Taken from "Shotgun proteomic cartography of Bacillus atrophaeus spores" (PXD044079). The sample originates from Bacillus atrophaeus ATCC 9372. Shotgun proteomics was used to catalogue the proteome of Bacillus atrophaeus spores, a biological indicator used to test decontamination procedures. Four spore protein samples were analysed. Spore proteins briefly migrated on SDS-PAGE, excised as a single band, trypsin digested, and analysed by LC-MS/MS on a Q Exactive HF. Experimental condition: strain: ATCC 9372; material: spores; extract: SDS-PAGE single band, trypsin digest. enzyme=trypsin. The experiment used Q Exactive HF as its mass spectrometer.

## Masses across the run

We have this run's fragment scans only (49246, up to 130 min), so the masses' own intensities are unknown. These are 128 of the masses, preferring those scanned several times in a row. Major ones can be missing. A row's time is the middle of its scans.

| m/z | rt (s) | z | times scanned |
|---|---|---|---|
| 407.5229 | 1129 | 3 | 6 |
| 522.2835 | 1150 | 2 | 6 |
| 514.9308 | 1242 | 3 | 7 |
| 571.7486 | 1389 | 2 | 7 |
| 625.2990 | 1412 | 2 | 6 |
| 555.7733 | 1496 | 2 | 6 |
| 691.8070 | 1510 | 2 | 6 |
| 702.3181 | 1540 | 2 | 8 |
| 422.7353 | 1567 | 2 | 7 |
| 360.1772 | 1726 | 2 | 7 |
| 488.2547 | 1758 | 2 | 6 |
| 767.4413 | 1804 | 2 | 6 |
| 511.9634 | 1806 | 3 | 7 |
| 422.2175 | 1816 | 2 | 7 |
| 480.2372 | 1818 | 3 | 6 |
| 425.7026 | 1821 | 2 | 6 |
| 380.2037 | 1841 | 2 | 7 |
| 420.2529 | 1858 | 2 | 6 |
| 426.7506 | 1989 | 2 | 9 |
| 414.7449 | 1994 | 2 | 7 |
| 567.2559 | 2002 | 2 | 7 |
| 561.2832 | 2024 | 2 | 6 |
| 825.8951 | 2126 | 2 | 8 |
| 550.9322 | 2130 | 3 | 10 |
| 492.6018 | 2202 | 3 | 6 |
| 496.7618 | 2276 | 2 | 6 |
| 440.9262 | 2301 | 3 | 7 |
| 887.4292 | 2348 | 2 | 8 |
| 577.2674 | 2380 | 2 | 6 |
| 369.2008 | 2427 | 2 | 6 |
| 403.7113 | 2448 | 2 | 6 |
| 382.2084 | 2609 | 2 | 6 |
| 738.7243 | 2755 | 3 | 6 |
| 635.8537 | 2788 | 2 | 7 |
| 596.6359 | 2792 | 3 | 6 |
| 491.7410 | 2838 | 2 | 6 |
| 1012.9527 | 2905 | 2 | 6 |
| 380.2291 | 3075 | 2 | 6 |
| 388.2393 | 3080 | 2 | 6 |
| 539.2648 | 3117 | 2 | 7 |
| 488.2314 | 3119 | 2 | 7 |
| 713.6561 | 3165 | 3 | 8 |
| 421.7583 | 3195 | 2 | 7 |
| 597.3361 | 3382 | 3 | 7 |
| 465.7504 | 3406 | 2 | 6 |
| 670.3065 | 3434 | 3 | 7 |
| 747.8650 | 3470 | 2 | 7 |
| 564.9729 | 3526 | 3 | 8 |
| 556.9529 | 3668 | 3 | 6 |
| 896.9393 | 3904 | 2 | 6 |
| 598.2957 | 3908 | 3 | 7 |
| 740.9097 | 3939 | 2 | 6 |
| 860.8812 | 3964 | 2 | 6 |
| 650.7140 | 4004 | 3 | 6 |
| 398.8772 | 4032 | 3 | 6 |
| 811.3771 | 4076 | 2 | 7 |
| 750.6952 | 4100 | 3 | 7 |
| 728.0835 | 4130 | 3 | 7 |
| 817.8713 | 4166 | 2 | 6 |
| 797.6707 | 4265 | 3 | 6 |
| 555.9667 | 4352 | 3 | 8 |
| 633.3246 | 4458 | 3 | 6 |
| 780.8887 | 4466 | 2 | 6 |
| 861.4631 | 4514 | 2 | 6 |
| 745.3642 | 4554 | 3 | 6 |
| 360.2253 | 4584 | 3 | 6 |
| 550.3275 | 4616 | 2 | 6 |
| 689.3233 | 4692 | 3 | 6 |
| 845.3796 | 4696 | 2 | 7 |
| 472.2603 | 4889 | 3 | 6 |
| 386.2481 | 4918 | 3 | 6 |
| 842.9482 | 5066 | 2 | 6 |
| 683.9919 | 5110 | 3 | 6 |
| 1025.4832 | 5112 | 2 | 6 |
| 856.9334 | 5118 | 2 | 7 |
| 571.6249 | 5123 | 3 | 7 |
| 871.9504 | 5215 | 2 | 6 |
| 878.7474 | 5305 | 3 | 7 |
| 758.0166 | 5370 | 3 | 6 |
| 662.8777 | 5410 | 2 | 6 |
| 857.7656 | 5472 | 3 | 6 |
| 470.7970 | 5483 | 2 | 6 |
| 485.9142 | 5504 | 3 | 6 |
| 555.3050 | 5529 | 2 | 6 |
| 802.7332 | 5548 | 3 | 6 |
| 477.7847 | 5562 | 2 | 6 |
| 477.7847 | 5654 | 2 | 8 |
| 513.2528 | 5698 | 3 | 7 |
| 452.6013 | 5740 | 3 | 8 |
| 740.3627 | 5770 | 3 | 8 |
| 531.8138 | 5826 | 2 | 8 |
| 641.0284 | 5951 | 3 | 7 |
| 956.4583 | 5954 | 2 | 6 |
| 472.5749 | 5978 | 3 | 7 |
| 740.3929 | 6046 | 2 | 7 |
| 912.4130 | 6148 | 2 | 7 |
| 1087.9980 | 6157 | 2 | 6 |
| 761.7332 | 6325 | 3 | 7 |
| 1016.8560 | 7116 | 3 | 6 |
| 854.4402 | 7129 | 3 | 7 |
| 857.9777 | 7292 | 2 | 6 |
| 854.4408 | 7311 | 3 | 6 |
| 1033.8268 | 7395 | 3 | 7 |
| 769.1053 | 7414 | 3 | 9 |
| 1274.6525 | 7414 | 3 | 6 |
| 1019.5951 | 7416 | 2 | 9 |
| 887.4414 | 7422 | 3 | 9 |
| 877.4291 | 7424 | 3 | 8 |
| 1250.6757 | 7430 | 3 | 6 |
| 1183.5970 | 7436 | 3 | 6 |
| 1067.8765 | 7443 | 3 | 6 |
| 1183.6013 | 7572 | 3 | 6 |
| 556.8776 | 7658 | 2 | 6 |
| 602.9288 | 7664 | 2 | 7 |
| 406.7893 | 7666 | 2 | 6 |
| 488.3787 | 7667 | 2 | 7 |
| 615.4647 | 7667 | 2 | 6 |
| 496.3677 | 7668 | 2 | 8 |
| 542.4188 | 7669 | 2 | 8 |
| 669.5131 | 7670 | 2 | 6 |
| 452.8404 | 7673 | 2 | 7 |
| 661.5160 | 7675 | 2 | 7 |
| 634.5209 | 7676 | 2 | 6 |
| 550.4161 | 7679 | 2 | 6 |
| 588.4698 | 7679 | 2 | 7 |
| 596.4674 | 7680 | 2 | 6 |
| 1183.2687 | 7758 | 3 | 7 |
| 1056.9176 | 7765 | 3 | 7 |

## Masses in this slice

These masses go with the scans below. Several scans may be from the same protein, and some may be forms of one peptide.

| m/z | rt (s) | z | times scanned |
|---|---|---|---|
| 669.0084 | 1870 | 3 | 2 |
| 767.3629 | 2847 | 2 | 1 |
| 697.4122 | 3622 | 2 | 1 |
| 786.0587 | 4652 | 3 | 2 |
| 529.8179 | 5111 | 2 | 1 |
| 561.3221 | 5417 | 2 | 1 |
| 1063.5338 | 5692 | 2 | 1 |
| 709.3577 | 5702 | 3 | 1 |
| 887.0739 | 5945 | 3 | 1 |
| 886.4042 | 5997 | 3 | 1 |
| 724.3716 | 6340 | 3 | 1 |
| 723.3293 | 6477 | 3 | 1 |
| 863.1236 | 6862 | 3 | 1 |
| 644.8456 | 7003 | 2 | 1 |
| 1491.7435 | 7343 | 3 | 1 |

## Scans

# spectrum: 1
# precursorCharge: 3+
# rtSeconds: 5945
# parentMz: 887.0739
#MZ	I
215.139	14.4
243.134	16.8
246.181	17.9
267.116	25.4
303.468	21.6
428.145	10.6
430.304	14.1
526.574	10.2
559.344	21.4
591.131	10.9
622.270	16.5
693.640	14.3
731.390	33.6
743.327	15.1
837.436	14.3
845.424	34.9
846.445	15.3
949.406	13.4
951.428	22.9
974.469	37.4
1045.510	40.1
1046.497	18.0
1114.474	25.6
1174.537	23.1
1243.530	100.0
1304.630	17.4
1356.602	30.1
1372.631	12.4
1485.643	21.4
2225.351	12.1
Top hit: MYLEREEYEIEEAENGDEAIVK
Conf.: confident
Explained peaks: 215.139 -> LE-CO internal | 243.134 -> LE internal | 246.181 -> y(2) | 267.116 -> a(2) | 430.304 -> y(4) | 559.344 -> y(5) | 622.270 -> b(9)++ | 731.390 -> y(7) | 743.327 -> b(11)++ | 845.424 -> y(8) | 951.428 -> b(7) | 974.469 -> y(9) | 1045.510 -> y(10) | 1114.474 -> b(8) | 1174.537 -> y(11) | 1243.530 -> b(9) | 1356.602 -> b(10) | 1485.643 -> b(11)

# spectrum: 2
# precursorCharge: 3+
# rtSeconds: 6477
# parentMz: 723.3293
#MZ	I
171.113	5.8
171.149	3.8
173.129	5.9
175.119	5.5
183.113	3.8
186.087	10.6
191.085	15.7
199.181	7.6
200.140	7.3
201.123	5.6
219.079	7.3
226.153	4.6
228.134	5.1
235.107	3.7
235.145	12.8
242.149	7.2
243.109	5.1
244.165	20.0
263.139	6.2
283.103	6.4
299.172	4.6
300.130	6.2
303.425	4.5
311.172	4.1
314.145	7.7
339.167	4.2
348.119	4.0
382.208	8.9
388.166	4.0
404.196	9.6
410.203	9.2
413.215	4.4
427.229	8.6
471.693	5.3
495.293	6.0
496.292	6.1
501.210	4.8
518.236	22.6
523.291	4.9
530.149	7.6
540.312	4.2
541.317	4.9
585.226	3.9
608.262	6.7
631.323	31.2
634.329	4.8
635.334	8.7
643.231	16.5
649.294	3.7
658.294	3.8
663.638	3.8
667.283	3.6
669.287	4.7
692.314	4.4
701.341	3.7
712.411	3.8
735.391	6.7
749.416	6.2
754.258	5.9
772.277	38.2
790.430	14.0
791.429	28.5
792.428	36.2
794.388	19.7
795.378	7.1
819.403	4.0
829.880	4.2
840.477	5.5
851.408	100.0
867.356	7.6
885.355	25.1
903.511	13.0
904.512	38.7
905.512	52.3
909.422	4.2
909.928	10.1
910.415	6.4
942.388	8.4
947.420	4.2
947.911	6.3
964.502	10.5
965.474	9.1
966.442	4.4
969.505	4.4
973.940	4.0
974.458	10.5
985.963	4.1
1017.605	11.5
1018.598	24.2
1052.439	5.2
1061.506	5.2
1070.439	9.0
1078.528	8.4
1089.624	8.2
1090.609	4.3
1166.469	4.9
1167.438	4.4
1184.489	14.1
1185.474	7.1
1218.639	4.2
Top hit: no peptide assigned

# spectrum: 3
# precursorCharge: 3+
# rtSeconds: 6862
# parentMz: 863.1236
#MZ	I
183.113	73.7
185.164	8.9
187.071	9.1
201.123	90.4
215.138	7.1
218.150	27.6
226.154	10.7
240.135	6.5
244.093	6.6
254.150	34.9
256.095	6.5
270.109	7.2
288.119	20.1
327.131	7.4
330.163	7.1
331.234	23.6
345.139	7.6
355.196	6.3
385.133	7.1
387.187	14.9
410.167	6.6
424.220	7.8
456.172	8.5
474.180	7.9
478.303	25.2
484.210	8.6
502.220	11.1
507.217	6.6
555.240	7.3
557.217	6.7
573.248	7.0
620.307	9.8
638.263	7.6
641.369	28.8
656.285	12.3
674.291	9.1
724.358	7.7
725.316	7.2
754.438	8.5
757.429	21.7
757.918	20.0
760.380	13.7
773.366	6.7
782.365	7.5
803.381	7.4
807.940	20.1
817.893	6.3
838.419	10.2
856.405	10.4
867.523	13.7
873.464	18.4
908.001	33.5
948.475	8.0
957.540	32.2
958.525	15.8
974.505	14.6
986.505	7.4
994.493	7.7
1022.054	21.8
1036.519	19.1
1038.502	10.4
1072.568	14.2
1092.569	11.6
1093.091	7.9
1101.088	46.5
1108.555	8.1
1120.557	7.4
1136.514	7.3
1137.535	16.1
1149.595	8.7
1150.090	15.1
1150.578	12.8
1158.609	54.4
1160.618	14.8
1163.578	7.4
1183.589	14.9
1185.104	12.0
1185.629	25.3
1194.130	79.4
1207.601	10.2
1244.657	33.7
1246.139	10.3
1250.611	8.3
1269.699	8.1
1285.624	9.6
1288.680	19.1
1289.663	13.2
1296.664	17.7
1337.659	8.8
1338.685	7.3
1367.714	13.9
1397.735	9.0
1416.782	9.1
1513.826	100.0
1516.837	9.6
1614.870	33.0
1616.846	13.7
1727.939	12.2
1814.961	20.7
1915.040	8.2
Top hit: VTADGTEVSLTPKEYELLYFLAK
Conf.: confident
Explained peaks: 183.113 -> b(2)-H2O | 187.071 -> AD internal | 201.123 -> b(2) | 215.138 -> LT internal | 218.150 -> y(2) | 226.154 -> PK internal | 244.093 -> ADG internal | 254.150 -> b(3)-H2O | 270.109 -> TAD-H2O internal | 288.119 -> TAD internal | 330.163 -> TEV internal | 331.234 -> y(3) | 345.139 -> TADG internal | 355.196 -> PKE internal | 387.187 -> b(4) | 424.220 -> LYF internal | 478.303 -> y(4) | 641.369 -> y(5) | 656.285 -> b(7)-H2O | 674.291 -> b(7) | 754.438 -> y(6) | 757.429 -> y(12)++ | 773.366 -> b(8) | 807.940 -> y(13)++ | 867.523 -> y(7) | 908.001 -> y(15)++ | 957.540 -> y(16)++ | 1022.054 -> y(17)++ | 1072.568 -> y(18)++ | 1092.569 -> y(19)-NH3++ | 1101.088 -> y(19)++ | 1120.557 -> b(20)-NH3++ | 1149.595 -> y(20)-H2O++ | 1150.090 -> y(20)-NH3++ | 1158.609 -> y(20)++ | 1185.104 -> y(21)-H2O++ | 1185.629 -> b(21)++ | 1194.130 -> y(21)++ | 1244.657 -> y(22)++ | 1288.680 -> y(10) | 1416.782 -> y(11) | 1513.826 -> y(12) | 1614.870 -> y(13) | 1727.939 -> y(14) | 1814.961 -> y(15)

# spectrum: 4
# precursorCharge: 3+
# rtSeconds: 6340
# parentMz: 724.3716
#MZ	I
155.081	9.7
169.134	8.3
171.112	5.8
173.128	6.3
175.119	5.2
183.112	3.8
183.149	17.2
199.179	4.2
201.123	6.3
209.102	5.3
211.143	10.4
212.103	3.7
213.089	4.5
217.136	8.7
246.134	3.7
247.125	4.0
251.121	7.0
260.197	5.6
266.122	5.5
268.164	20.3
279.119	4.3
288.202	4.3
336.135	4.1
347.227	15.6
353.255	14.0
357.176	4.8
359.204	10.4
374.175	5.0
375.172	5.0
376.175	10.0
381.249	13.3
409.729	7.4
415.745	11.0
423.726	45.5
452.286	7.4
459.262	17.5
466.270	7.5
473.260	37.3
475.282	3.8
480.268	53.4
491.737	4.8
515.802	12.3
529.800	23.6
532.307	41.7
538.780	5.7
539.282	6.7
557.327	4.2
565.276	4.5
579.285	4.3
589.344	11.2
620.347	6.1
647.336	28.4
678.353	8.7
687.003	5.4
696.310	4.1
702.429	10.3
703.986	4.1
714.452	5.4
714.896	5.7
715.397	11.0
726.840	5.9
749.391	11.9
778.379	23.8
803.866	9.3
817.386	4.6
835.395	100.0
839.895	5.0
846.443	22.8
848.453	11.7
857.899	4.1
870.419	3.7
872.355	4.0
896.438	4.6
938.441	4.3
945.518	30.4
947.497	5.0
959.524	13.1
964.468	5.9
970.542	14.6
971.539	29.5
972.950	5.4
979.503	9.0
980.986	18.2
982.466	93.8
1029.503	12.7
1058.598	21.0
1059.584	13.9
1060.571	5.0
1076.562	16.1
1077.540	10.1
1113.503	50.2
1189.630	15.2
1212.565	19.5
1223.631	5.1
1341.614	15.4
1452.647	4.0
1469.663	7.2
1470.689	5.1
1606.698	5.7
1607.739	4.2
Top hit: LPGLIAHQEVMFGMDGQSLK
Conf.: confident
Explained peaks: 155.081 -> PG internal | 171.112 -> GL internal | 173.128 -> SL-CO internal | 183.112 -> SL-H2O internal | 183.149 -> a(2) | 201.123 -> SL internal | 209.102 -> AH internal | 211.143 -> b(2) | 260.197 -> y(2) | 266.122 -> HQ internal | 268.164 -> b(3) | 336.135 -> MFG internal | 347.227 -> y(3) | 353.255 -> a(4) | 357.176 -> QEV internal | 381.249 -> b(4) | 415.745 -> b(8)++ | 452.286 -> PGLIA internal | 475.282 -> y(4) | 480.268 -> b(9)++ | 491.737 -> y(9)++ | 529.800 -> b(10)++ | 532.307 -> y(5) | 589.344 -> PGLIAH internal | 647.336 -> y(6) | 702.429 -> b(7) | 778.379 -> y(7) | 803.866 -> y(14)++ | 817.386 -> y(8)-H2O | 835.395 -> y(8) | 839.895 -> b(16)-H2O++ | 959.524 -> b(9) | 964.468 -> y(9)-H2O | 980.986 -> y(18)++ | 982.466 -> y(9) | 1029.503 -> y(19)++ | 1058.598 -> b(10) | 1113.503 -> y(10) | 1189.630 -> b(11) | 1212.565 -> y(11) | 1341.614 -> y(12) | 1452.647 -> y(13)-NH3 | 1469.663 -> y(13)

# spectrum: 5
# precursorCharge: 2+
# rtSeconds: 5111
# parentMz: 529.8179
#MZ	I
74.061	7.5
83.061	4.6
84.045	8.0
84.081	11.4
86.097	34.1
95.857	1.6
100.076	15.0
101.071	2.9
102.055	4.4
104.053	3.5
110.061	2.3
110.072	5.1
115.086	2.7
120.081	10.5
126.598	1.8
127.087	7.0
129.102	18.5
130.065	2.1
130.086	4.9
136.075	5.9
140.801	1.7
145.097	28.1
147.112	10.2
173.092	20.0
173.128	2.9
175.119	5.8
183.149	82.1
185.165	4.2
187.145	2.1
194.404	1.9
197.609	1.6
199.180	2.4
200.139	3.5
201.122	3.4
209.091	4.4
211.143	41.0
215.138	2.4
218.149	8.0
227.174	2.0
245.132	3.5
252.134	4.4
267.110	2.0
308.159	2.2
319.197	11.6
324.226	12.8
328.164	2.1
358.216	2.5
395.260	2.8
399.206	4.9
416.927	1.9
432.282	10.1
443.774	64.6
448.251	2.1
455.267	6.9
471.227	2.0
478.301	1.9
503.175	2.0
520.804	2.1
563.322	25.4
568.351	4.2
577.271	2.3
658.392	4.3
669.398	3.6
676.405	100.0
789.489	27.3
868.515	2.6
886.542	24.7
Top hit: ATPIIMLTAK
Conf.: confident
Explained peaks: 74.061 -> immonium T | 84.081 -> immonium K-NH3 | 86.097 -> immonium L/I | 104.053 -> immonium M | 129.102 -> y(1)-H2O | 130.086 -> y(1)-NH3 | 145.097 -> a(2) | 147.112 -> y(1) | 173.092 -> b(2) | 183.149 -> PI-CO internal | 187.145 -> LT-CO internal | 199.180 -> II-CO internal | 200.139 -> y(2)-H2O | 201.122 -> y(2)-NH3 | 211.143 -> PI internal | 215.138 -> LT internal | 218.149 -> y(2) | 227.174 -> II internal | 245.132 -> IM internal | 252.134 -> b(3)-H2O | 319.197 -> y(3) | 324.226 -> PII internal | 358.216 -> IIM internal | 432.282 -> y(4) | 443.774 -> y(8)++ | 455.267 -> PIIM internal | 478.301 -> b(5)-H2O | 563.322 -> y(5) | 568.351 -> PIIML internal | 658.392 -> y(6)-H2O | 669.398 -> PIIMLT internal | 676.405 -> y(6) | 789.489 -> y(7) | 886.542 -> y(8)

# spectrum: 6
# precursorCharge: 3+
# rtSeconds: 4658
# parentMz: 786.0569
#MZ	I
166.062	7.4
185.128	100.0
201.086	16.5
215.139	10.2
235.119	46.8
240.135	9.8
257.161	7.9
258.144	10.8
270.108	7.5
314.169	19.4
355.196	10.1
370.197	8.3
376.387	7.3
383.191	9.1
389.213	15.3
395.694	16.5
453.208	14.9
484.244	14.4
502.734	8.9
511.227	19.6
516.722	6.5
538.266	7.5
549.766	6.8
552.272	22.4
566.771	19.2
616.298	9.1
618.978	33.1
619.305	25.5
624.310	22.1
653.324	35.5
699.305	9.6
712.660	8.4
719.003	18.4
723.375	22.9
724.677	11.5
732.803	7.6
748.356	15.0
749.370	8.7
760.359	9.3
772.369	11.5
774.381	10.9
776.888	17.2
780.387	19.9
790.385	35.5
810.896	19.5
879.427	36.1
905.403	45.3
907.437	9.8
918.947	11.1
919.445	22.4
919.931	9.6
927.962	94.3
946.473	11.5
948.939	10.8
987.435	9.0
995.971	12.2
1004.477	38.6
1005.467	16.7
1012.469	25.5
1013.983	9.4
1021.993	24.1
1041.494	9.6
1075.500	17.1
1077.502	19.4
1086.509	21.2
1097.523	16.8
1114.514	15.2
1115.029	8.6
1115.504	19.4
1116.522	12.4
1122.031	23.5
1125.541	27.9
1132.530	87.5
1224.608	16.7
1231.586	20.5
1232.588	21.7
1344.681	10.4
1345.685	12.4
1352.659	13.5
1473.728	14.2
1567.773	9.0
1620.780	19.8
Top hit: LAESTPHFELVGAVDHTYNQK
Conf.: confident
Explained peaks: 185.128 -> b(2) | 201.086 -> AE internal | 235.119 -> PH internal | 257.161 -> y(2)-H2O | 258.144 -> y(2)-NH3 | 314.169 -> b(3) | 383.191 -> b(4)-H2O | 389.213 -> y(3) | 395.694 -> y(6)++ | 453.208 -> y(7)++ | 484.244 -> b(5)-H2O | 502.734 -> y(8)++ | 511.227 -> PHFE internal | 538.266 -> y(9)++ | 552.272 -> y(4) | 566.771 -> y(10)++ | 616.298 -> y(11)++ | 624.310 -> PHFEL internal | 653.324 -> y(5) | 723.375 -> PHFELV internal | 724.677 -> y(19)+++ | 748.356 -> y(20)+++ | 772.369 -> y(6)-H2O | 780.387 -> parent-NH3+++ | 790.385 -> y(6) | 810.896 -> y(14)++ | 879.427 -> y(15)++ | 905.403 -> y(7) | 918.947 -> y(16)-H2O++ | 919.445 -> y(16)-NH3++ | 927.962 -> y(16)++ | 987.435 -> y(8)-NH3 | 1004.477 -> y(8) | 1012.469 -> b(9) | 1021.993 -> y(18)++ | 1041.494 -> b(19)++ | 1075.500 -> y(9) | 1077.502 -> y(19)-H2O++ | 1086.509 -> y(19)++ | 1114.514 -> y(10)-H2O | 1115.504 -> y(10)-NH3 | 1122.031 -> y(20)++ | 1125.541 -> b(10) | 1132.530 -> y(10) | 1224.608 -> b(11) | 1231.586 -> y(11) | 1232.588 -> y(11) isotope | 1344.681 -> y(12) | 1345.685 -> y(12) isotope | 1352.659 -> b(13) | 1473.728 -> y(13) | 1620.780 -> y(14)

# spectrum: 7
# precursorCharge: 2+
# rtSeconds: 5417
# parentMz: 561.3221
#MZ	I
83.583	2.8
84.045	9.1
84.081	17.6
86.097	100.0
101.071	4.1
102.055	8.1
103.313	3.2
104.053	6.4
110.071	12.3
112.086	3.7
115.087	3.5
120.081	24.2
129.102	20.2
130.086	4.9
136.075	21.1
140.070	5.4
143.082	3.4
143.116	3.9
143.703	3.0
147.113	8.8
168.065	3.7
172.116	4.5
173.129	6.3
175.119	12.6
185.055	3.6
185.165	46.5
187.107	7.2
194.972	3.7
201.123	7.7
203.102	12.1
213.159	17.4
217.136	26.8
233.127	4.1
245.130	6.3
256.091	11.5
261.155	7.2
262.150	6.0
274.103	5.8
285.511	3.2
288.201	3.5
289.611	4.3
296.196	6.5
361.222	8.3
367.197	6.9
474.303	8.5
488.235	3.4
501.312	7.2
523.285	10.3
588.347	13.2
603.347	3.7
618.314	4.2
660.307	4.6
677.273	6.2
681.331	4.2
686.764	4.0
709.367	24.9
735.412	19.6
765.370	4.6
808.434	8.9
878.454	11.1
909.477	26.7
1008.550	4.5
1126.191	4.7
Top hit: IVTVWGVGYK
Conf.: confident
Explained peaks: 84.081 -> immonium K-NH3 | 86.097 -> immonium L/I | 129.102 -> y(1)-H2O | 130.086 -> y(1)-NH3 | 136.075 -> immonium Y | 147.113 -> y(1) | 173.129 -> VT-CO internal | 185.165 -> a(2) | 201.123 -> VT internal | 213.159 -> b(2) | 262.150 -> y(5)++ | 296.196 -> b(3)-H2O | 367.197 -> y(3) | 523.285 -> y(5) | 709.367 -> y(6) | 808.434 -> y(7) | 909.477 -> y(8) | 1008.550 -> y(9)

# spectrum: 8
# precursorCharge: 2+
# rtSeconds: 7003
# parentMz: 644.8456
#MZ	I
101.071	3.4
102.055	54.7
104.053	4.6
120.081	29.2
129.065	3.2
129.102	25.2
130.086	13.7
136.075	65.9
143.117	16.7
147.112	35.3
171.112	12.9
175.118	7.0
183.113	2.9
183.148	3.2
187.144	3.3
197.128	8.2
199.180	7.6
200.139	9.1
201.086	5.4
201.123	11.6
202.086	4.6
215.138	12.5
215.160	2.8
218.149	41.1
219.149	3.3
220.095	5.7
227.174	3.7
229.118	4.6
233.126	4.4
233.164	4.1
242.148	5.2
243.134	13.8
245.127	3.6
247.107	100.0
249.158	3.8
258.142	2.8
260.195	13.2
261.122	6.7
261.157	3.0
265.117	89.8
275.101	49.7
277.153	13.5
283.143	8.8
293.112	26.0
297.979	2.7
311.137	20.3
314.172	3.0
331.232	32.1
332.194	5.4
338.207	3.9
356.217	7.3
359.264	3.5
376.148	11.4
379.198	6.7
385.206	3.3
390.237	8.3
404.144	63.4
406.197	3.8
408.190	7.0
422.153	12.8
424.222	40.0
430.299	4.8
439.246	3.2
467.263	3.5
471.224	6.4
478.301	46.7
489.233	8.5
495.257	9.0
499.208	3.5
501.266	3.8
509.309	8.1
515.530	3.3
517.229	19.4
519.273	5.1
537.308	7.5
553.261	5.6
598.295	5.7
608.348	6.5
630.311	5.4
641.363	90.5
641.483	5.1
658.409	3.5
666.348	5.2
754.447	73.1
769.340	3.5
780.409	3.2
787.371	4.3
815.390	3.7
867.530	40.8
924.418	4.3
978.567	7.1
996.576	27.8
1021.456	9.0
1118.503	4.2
Against scan 3, the neutral mass is about 1298.67 Da lighter. Shared peaks include scan 3's y(2), y(3), y(4), y(5), y(6) and y(7).
Top hit: EYELLYFLAK
Conf.: confident
Explained peaks: 102.055 -> a(1) | 120.081 -> immonium F | 129.102 -> y(1)-H2O | 130.086 -> y(1)-NH3 | 136.075 -> immonium Y | 147.112 -> y(1) | 199.180 -> LL-CO internal | 200.139 -> y(2)-H2O | 201.123 -> y(2)-NH3 | 215.138 -> EL-CO internal | 218.149 -> y(2) | 227.174 -> LL internal | 233.164 -> FL-CO internal | 243.134 -> EL internal | 249.158 -> LY-CO internal | 261.157 -> FL internal | 265.117 -> a(2) | 275.101 -> b(2)-H2O | 277.153 -> LY internal | 283.143 -> YF-CO internal | 293.112 -> b(2) | 311.137 -> YF internal | 331.232 -> y(3) | 332.194 -> FLA internal | 338.207 -> ELL-H2O internal | 356.217 -> ELL internal | 390.237 -> LLY internal | 404.144 -> b(3)-H2O | 406.197 -> YEL internal | 422.153 -> b(3) | 424.222 -> LYF internal | 478.301 -> y(4) | 495.257 -> YFLA internal | 517.229 -> b(4)-H2O | 537.308 -> LLYF internal | 630.311 -> b(5)-H2O | 641.363 -> y(5) | 754.447 -> y(6) | 867.530 -> y(7) | 978.567 -> y(8)-H2O | 996.576 -> y(8)

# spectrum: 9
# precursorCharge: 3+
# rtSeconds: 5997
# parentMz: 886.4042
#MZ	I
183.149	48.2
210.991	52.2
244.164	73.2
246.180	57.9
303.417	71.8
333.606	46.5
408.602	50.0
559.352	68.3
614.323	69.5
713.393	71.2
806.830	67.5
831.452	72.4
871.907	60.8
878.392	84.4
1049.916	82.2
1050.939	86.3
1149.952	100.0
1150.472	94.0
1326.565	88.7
Top hit: no peptide assigned

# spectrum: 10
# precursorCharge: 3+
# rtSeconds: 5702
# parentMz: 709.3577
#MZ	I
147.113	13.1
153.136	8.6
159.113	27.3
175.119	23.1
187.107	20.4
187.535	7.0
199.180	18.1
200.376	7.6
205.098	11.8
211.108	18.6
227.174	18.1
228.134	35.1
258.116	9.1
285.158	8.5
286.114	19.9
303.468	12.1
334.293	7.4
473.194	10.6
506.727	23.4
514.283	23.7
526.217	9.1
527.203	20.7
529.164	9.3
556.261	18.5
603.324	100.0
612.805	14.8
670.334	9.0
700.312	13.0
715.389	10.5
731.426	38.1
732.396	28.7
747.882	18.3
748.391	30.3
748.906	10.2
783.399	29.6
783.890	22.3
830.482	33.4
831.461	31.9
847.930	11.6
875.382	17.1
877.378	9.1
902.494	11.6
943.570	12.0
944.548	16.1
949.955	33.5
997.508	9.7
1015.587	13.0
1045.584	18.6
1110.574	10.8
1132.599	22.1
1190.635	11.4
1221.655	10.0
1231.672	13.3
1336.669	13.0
Top hit: VQGFEAGTDDYIVKPFSPR
Conf.: confident
Explained peaks: 175.119 -> y(1) | 211.108 -> b(2)-NH3 | 228.134 -> b(2) | 285.158 -> b(3) | 603.324 -> y(5) | 731.426 -> y(6) | 747.882 -> y(13)++ | 783.399 -> y(14)++ | 830.482 -> y(7) | 847.930 -> y(15)++ | 943.570 -> y(8) | 949.955 -> y(17)++ | 1221.655 -> y(10) | 1336.669 -> y(11)

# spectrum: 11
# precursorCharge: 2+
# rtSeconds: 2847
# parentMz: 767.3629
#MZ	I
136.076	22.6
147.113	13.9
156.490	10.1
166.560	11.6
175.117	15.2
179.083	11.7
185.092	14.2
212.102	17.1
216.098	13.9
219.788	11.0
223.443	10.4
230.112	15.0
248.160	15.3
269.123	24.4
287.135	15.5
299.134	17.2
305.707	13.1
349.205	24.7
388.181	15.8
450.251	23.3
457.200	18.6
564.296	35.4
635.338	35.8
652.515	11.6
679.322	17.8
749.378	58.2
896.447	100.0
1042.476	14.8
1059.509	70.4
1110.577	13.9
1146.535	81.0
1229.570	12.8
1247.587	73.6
Top hit: ASQTSYFNANTTTK
Conf.: confident
Explained peaks: 136.076 -> immonium Y | 147.113 -> y(1) | 212.102 -> QT-H2O internal | 216.098 -> SQ internal | 230.112 -> QT internal | 248.160 -> y(2) | 269.123 -> b(3)-H2O | 287.135 -> b(3) | 349.205 -> y(3) | 388.181 -> b(4) | 450.251 -> y(4) | 457.200 -> b(5)-H2O | 564.296 -> y(5) | 635.338 -> y(6) | 679.322 -> y(12)-H2O++ | 749.378 -> y(7) | 896.447 -> y(8) | 1042.476 -> y(9)-NH3 | 1059.509 -> y(9) | 1146.535 -> y(10) | 1229.570 -> y(11)-H2O | 1247.587 -> y(11)

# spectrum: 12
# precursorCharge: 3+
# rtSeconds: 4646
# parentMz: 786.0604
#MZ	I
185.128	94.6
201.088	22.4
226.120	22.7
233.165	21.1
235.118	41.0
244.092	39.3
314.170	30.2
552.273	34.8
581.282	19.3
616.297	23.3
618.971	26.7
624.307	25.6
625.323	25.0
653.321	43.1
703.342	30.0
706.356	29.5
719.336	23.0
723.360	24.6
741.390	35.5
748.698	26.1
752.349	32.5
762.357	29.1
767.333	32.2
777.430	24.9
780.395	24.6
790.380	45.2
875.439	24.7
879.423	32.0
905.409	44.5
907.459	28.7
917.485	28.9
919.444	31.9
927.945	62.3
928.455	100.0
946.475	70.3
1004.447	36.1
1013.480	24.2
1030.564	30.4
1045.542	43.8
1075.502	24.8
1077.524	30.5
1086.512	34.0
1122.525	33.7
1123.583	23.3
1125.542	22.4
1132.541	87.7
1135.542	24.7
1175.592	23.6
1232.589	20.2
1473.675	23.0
Same precursor as scan 6 and at about the same time. Shared peaks include that scan's y(6), y(7), y(9), y(10), y(11)++, y(15)++, y(16)++ and y(19)++.
Top hit: LAESTPHFELVGAVDHTYNQK
Conf.: confident
Explained peaks: 185.128 -> b(2) | 201.088 -> AE internal | 235.118 -> PH internal | 314.170 -> b(3) | 552.273 -> y(4) | 581.282 -> b(6)-H2O | 616.297 -> y(11)++ | 624.307 -> PHFEL internal | 653.321 -> y(5) | 780.395 -> parent-NH3+++ | 790.380 -> y(6) | 879.423 -> y(15)++ | 905.409 -> y(7) | 919.444 -> y(16)-NH3++ | 927.945 -> y(16)++ | 928.455 -> y(16)++ isotope | 1013.480 -> y(18)-NH3++ | 1075.502 -> y(9) | 1077.524 -> y(19)-H2O++ | 1086.512 -> y(19)++ | 1125.542 -> b(10) | 1132.541 -> y(10)

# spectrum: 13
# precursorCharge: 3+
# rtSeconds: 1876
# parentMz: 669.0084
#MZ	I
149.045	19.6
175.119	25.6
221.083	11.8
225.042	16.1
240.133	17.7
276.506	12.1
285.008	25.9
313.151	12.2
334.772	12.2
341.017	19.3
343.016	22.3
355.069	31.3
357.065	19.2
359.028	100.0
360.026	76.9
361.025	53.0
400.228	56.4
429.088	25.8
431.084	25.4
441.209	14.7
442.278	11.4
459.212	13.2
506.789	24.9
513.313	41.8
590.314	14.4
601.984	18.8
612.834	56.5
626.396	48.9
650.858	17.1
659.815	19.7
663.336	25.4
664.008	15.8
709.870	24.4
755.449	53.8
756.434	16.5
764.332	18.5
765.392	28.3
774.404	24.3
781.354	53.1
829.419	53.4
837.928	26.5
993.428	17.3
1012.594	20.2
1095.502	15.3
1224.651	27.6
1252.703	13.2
Top hit: SDKQQGHPDEKEILPGAR
Conf.: confident
Explained peaks: 175.119 -> y(1) | 313.151 -> b(3)-H2O | 400.228 -> y(4) | 441.209 -> b(4)-H2O | 442.278 -> y(8)++ | 459.212 -> b(4) | 506.789 -> y(9)++ | 513.313 -> y(5) | 612.834 -> y(11)++ | 626.396 -> y(6) | 663.336 -> parent-NH3+++ | 709.870 -> y(13)++ | 755.449 -> y(7) | 764.332 -> b(7)-NH3 | 765.392 -> y(14)-NH3++ | 781.354 -> b(7) | 829.419 -> y(15)-NH3++ | 837.928 -> y(15)++ | 993.428 -> b(9) | 1012.594 -> y(9) | 1224.651 -> y(11)

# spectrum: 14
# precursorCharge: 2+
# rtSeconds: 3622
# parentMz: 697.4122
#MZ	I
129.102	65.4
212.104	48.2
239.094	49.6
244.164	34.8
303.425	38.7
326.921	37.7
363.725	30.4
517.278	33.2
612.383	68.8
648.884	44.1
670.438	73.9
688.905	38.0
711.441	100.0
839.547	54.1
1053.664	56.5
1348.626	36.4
Top hit: PNETIKVVIAGPR
Conf.: confident
Explained peaks: 212.104 -> b(2) | 612.383 -> y(6) | 648.884 -> y(12)++ | 688.905 -> parent-NH3++ | 711.441 -> y(7) | 839.547 -> y(8) | 1053.664 -> y(10)

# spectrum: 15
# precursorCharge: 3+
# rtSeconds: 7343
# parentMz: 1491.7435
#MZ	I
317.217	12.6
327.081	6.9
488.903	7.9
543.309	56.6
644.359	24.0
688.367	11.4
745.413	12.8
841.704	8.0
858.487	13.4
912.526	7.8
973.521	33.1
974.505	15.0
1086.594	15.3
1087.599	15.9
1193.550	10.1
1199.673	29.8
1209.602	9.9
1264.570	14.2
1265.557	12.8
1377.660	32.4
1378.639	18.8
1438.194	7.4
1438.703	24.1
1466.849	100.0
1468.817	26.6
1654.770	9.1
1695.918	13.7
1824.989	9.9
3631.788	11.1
Top hit: KLSEVMSSDSEALIYTDITQC[+57.0215]FQETQPAVLIDLTTPEIGK with an M+2 precursor
Conf.: leaning
Explained peaks: 317.217 -> y(3) | 543.309 -> y(5) | 644.359 -> y(6) | 688.367 -> b(6) | 745.413 -> y(7) | 858.487 -> y(8) | 973.521 -> y(9) | 1086.594 -> y(10) | 1087.599 -> y(10) isotope | 1193.550 -> b(11) | 1199.673 -> y(11) | 1264.570 -> b(12) | 1377.660 -> b(13) | 1466.849 -> y(14) | 1824.989 -> y(17)

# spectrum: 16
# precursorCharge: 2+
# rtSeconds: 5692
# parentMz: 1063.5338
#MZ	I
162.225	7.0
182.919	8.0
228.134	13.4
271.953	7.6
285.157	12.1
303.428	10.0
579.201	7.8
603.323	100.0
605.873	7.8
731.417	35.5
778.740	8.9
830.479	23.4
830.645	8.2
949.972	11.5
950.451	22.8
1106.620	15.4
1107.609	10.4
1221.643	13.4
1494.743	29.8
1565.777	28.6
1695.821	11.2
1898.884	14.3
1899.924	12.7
Same neutral mass as scan 10, in a different charge state and at about the same time. Recurring here: scan 10's b(2), b(3), y(5), y(6), y(7), y(10) and y(17)++.
Top hit: VQGFEAGTDDYIVKPFSPR
Conf.: confident
Explained peaks: 228.134 -> b(2) | 285.157 -> b(3) | 603.323 -> y(5) | 731.417 -> y(6) | 830.479 -> y(7) | 949.972 -> y(17)++ | 1106.620 -> y(9) | 1221.643 -> y(10) | 1494.743 -> y(13) | 1565.777 -> y(14) | 1898.884 -> y(17)

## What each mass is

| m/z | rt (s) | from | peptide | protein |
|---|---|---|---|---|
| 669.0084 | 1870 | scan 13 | SDKQQGHPDEKEILPGAR | dapB |
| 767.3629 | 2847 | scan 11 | ASQTSYFNANTTTK | Two-component response regulator (A0ABM5LYA2) |
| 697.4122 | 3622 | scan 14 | PNETIKVVIAGPR | dapB |
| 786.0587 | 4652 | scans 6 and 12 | LAESTPHFELVGAVDHTYNQK | dapB |
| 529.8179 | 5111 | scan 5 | ATPIIMLTAK | Two-component response regulator (A0ABM5LYA2) |
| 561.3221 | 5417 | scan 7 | IVTVWGVGYK | Two-component response regulator (A0ABM5LYA2) |
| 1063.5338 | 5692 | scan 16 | VQGFEAGTDDYIVKPFSPR | Two-component response regulator (A0ABM5LYA2) |
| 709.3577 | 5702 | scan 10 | VQGFEAGTDDYIVKPFSPR | Two-component response regulator (A0ABM5LYA2) |
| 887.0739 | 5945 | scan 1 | MYLEREEYEIEEAENGDEAIVK | Two-component response regulator (A0ABM5LYA2) |
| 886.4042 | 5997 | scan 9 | unassigned | - |
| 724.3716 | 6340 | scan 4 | LPGLIAHQEVMFGMDGQSLK | dapB |
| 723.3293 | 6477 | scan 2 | unassigned | - |
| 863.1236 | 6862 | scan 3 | VTADGTEVSLTPKEYELLYFLAK | Two-component response regulator (A0ABM5LYA2) |
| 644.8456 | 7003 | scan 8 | EYELLYFLAK | Two-component response regulator (A0ABM5LYA2) |
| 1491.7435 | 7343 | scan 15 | KLSEVMSSDSEALIYTDITQC[+57.0215]FQETQPAVLIDLTTPEIGK with an M+2 precursor (uncertain) | dapB, if the peptide is right |

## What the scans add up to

- Scans 1, 3, 5, 7, 8, 10, 11 and 16: 7 peptides of Two-component response regulator (BATR1942_09440, A0ABM5LYA2). These scans cover residues 24-45, 77-86, 93-111, 124-137, 154-176 and 225-234 of its 240 residues.
- Scans 4, 6, 12, 13 and 14: 4 peptides of 4-hydroxy-tetrahydrodipicolinate reductase (dapB, A0ABM5LYF8). These scans cover residues 2-14, 24-44, 180-197 and 211-230 of its 267 residues. Scan 15 may belong here too.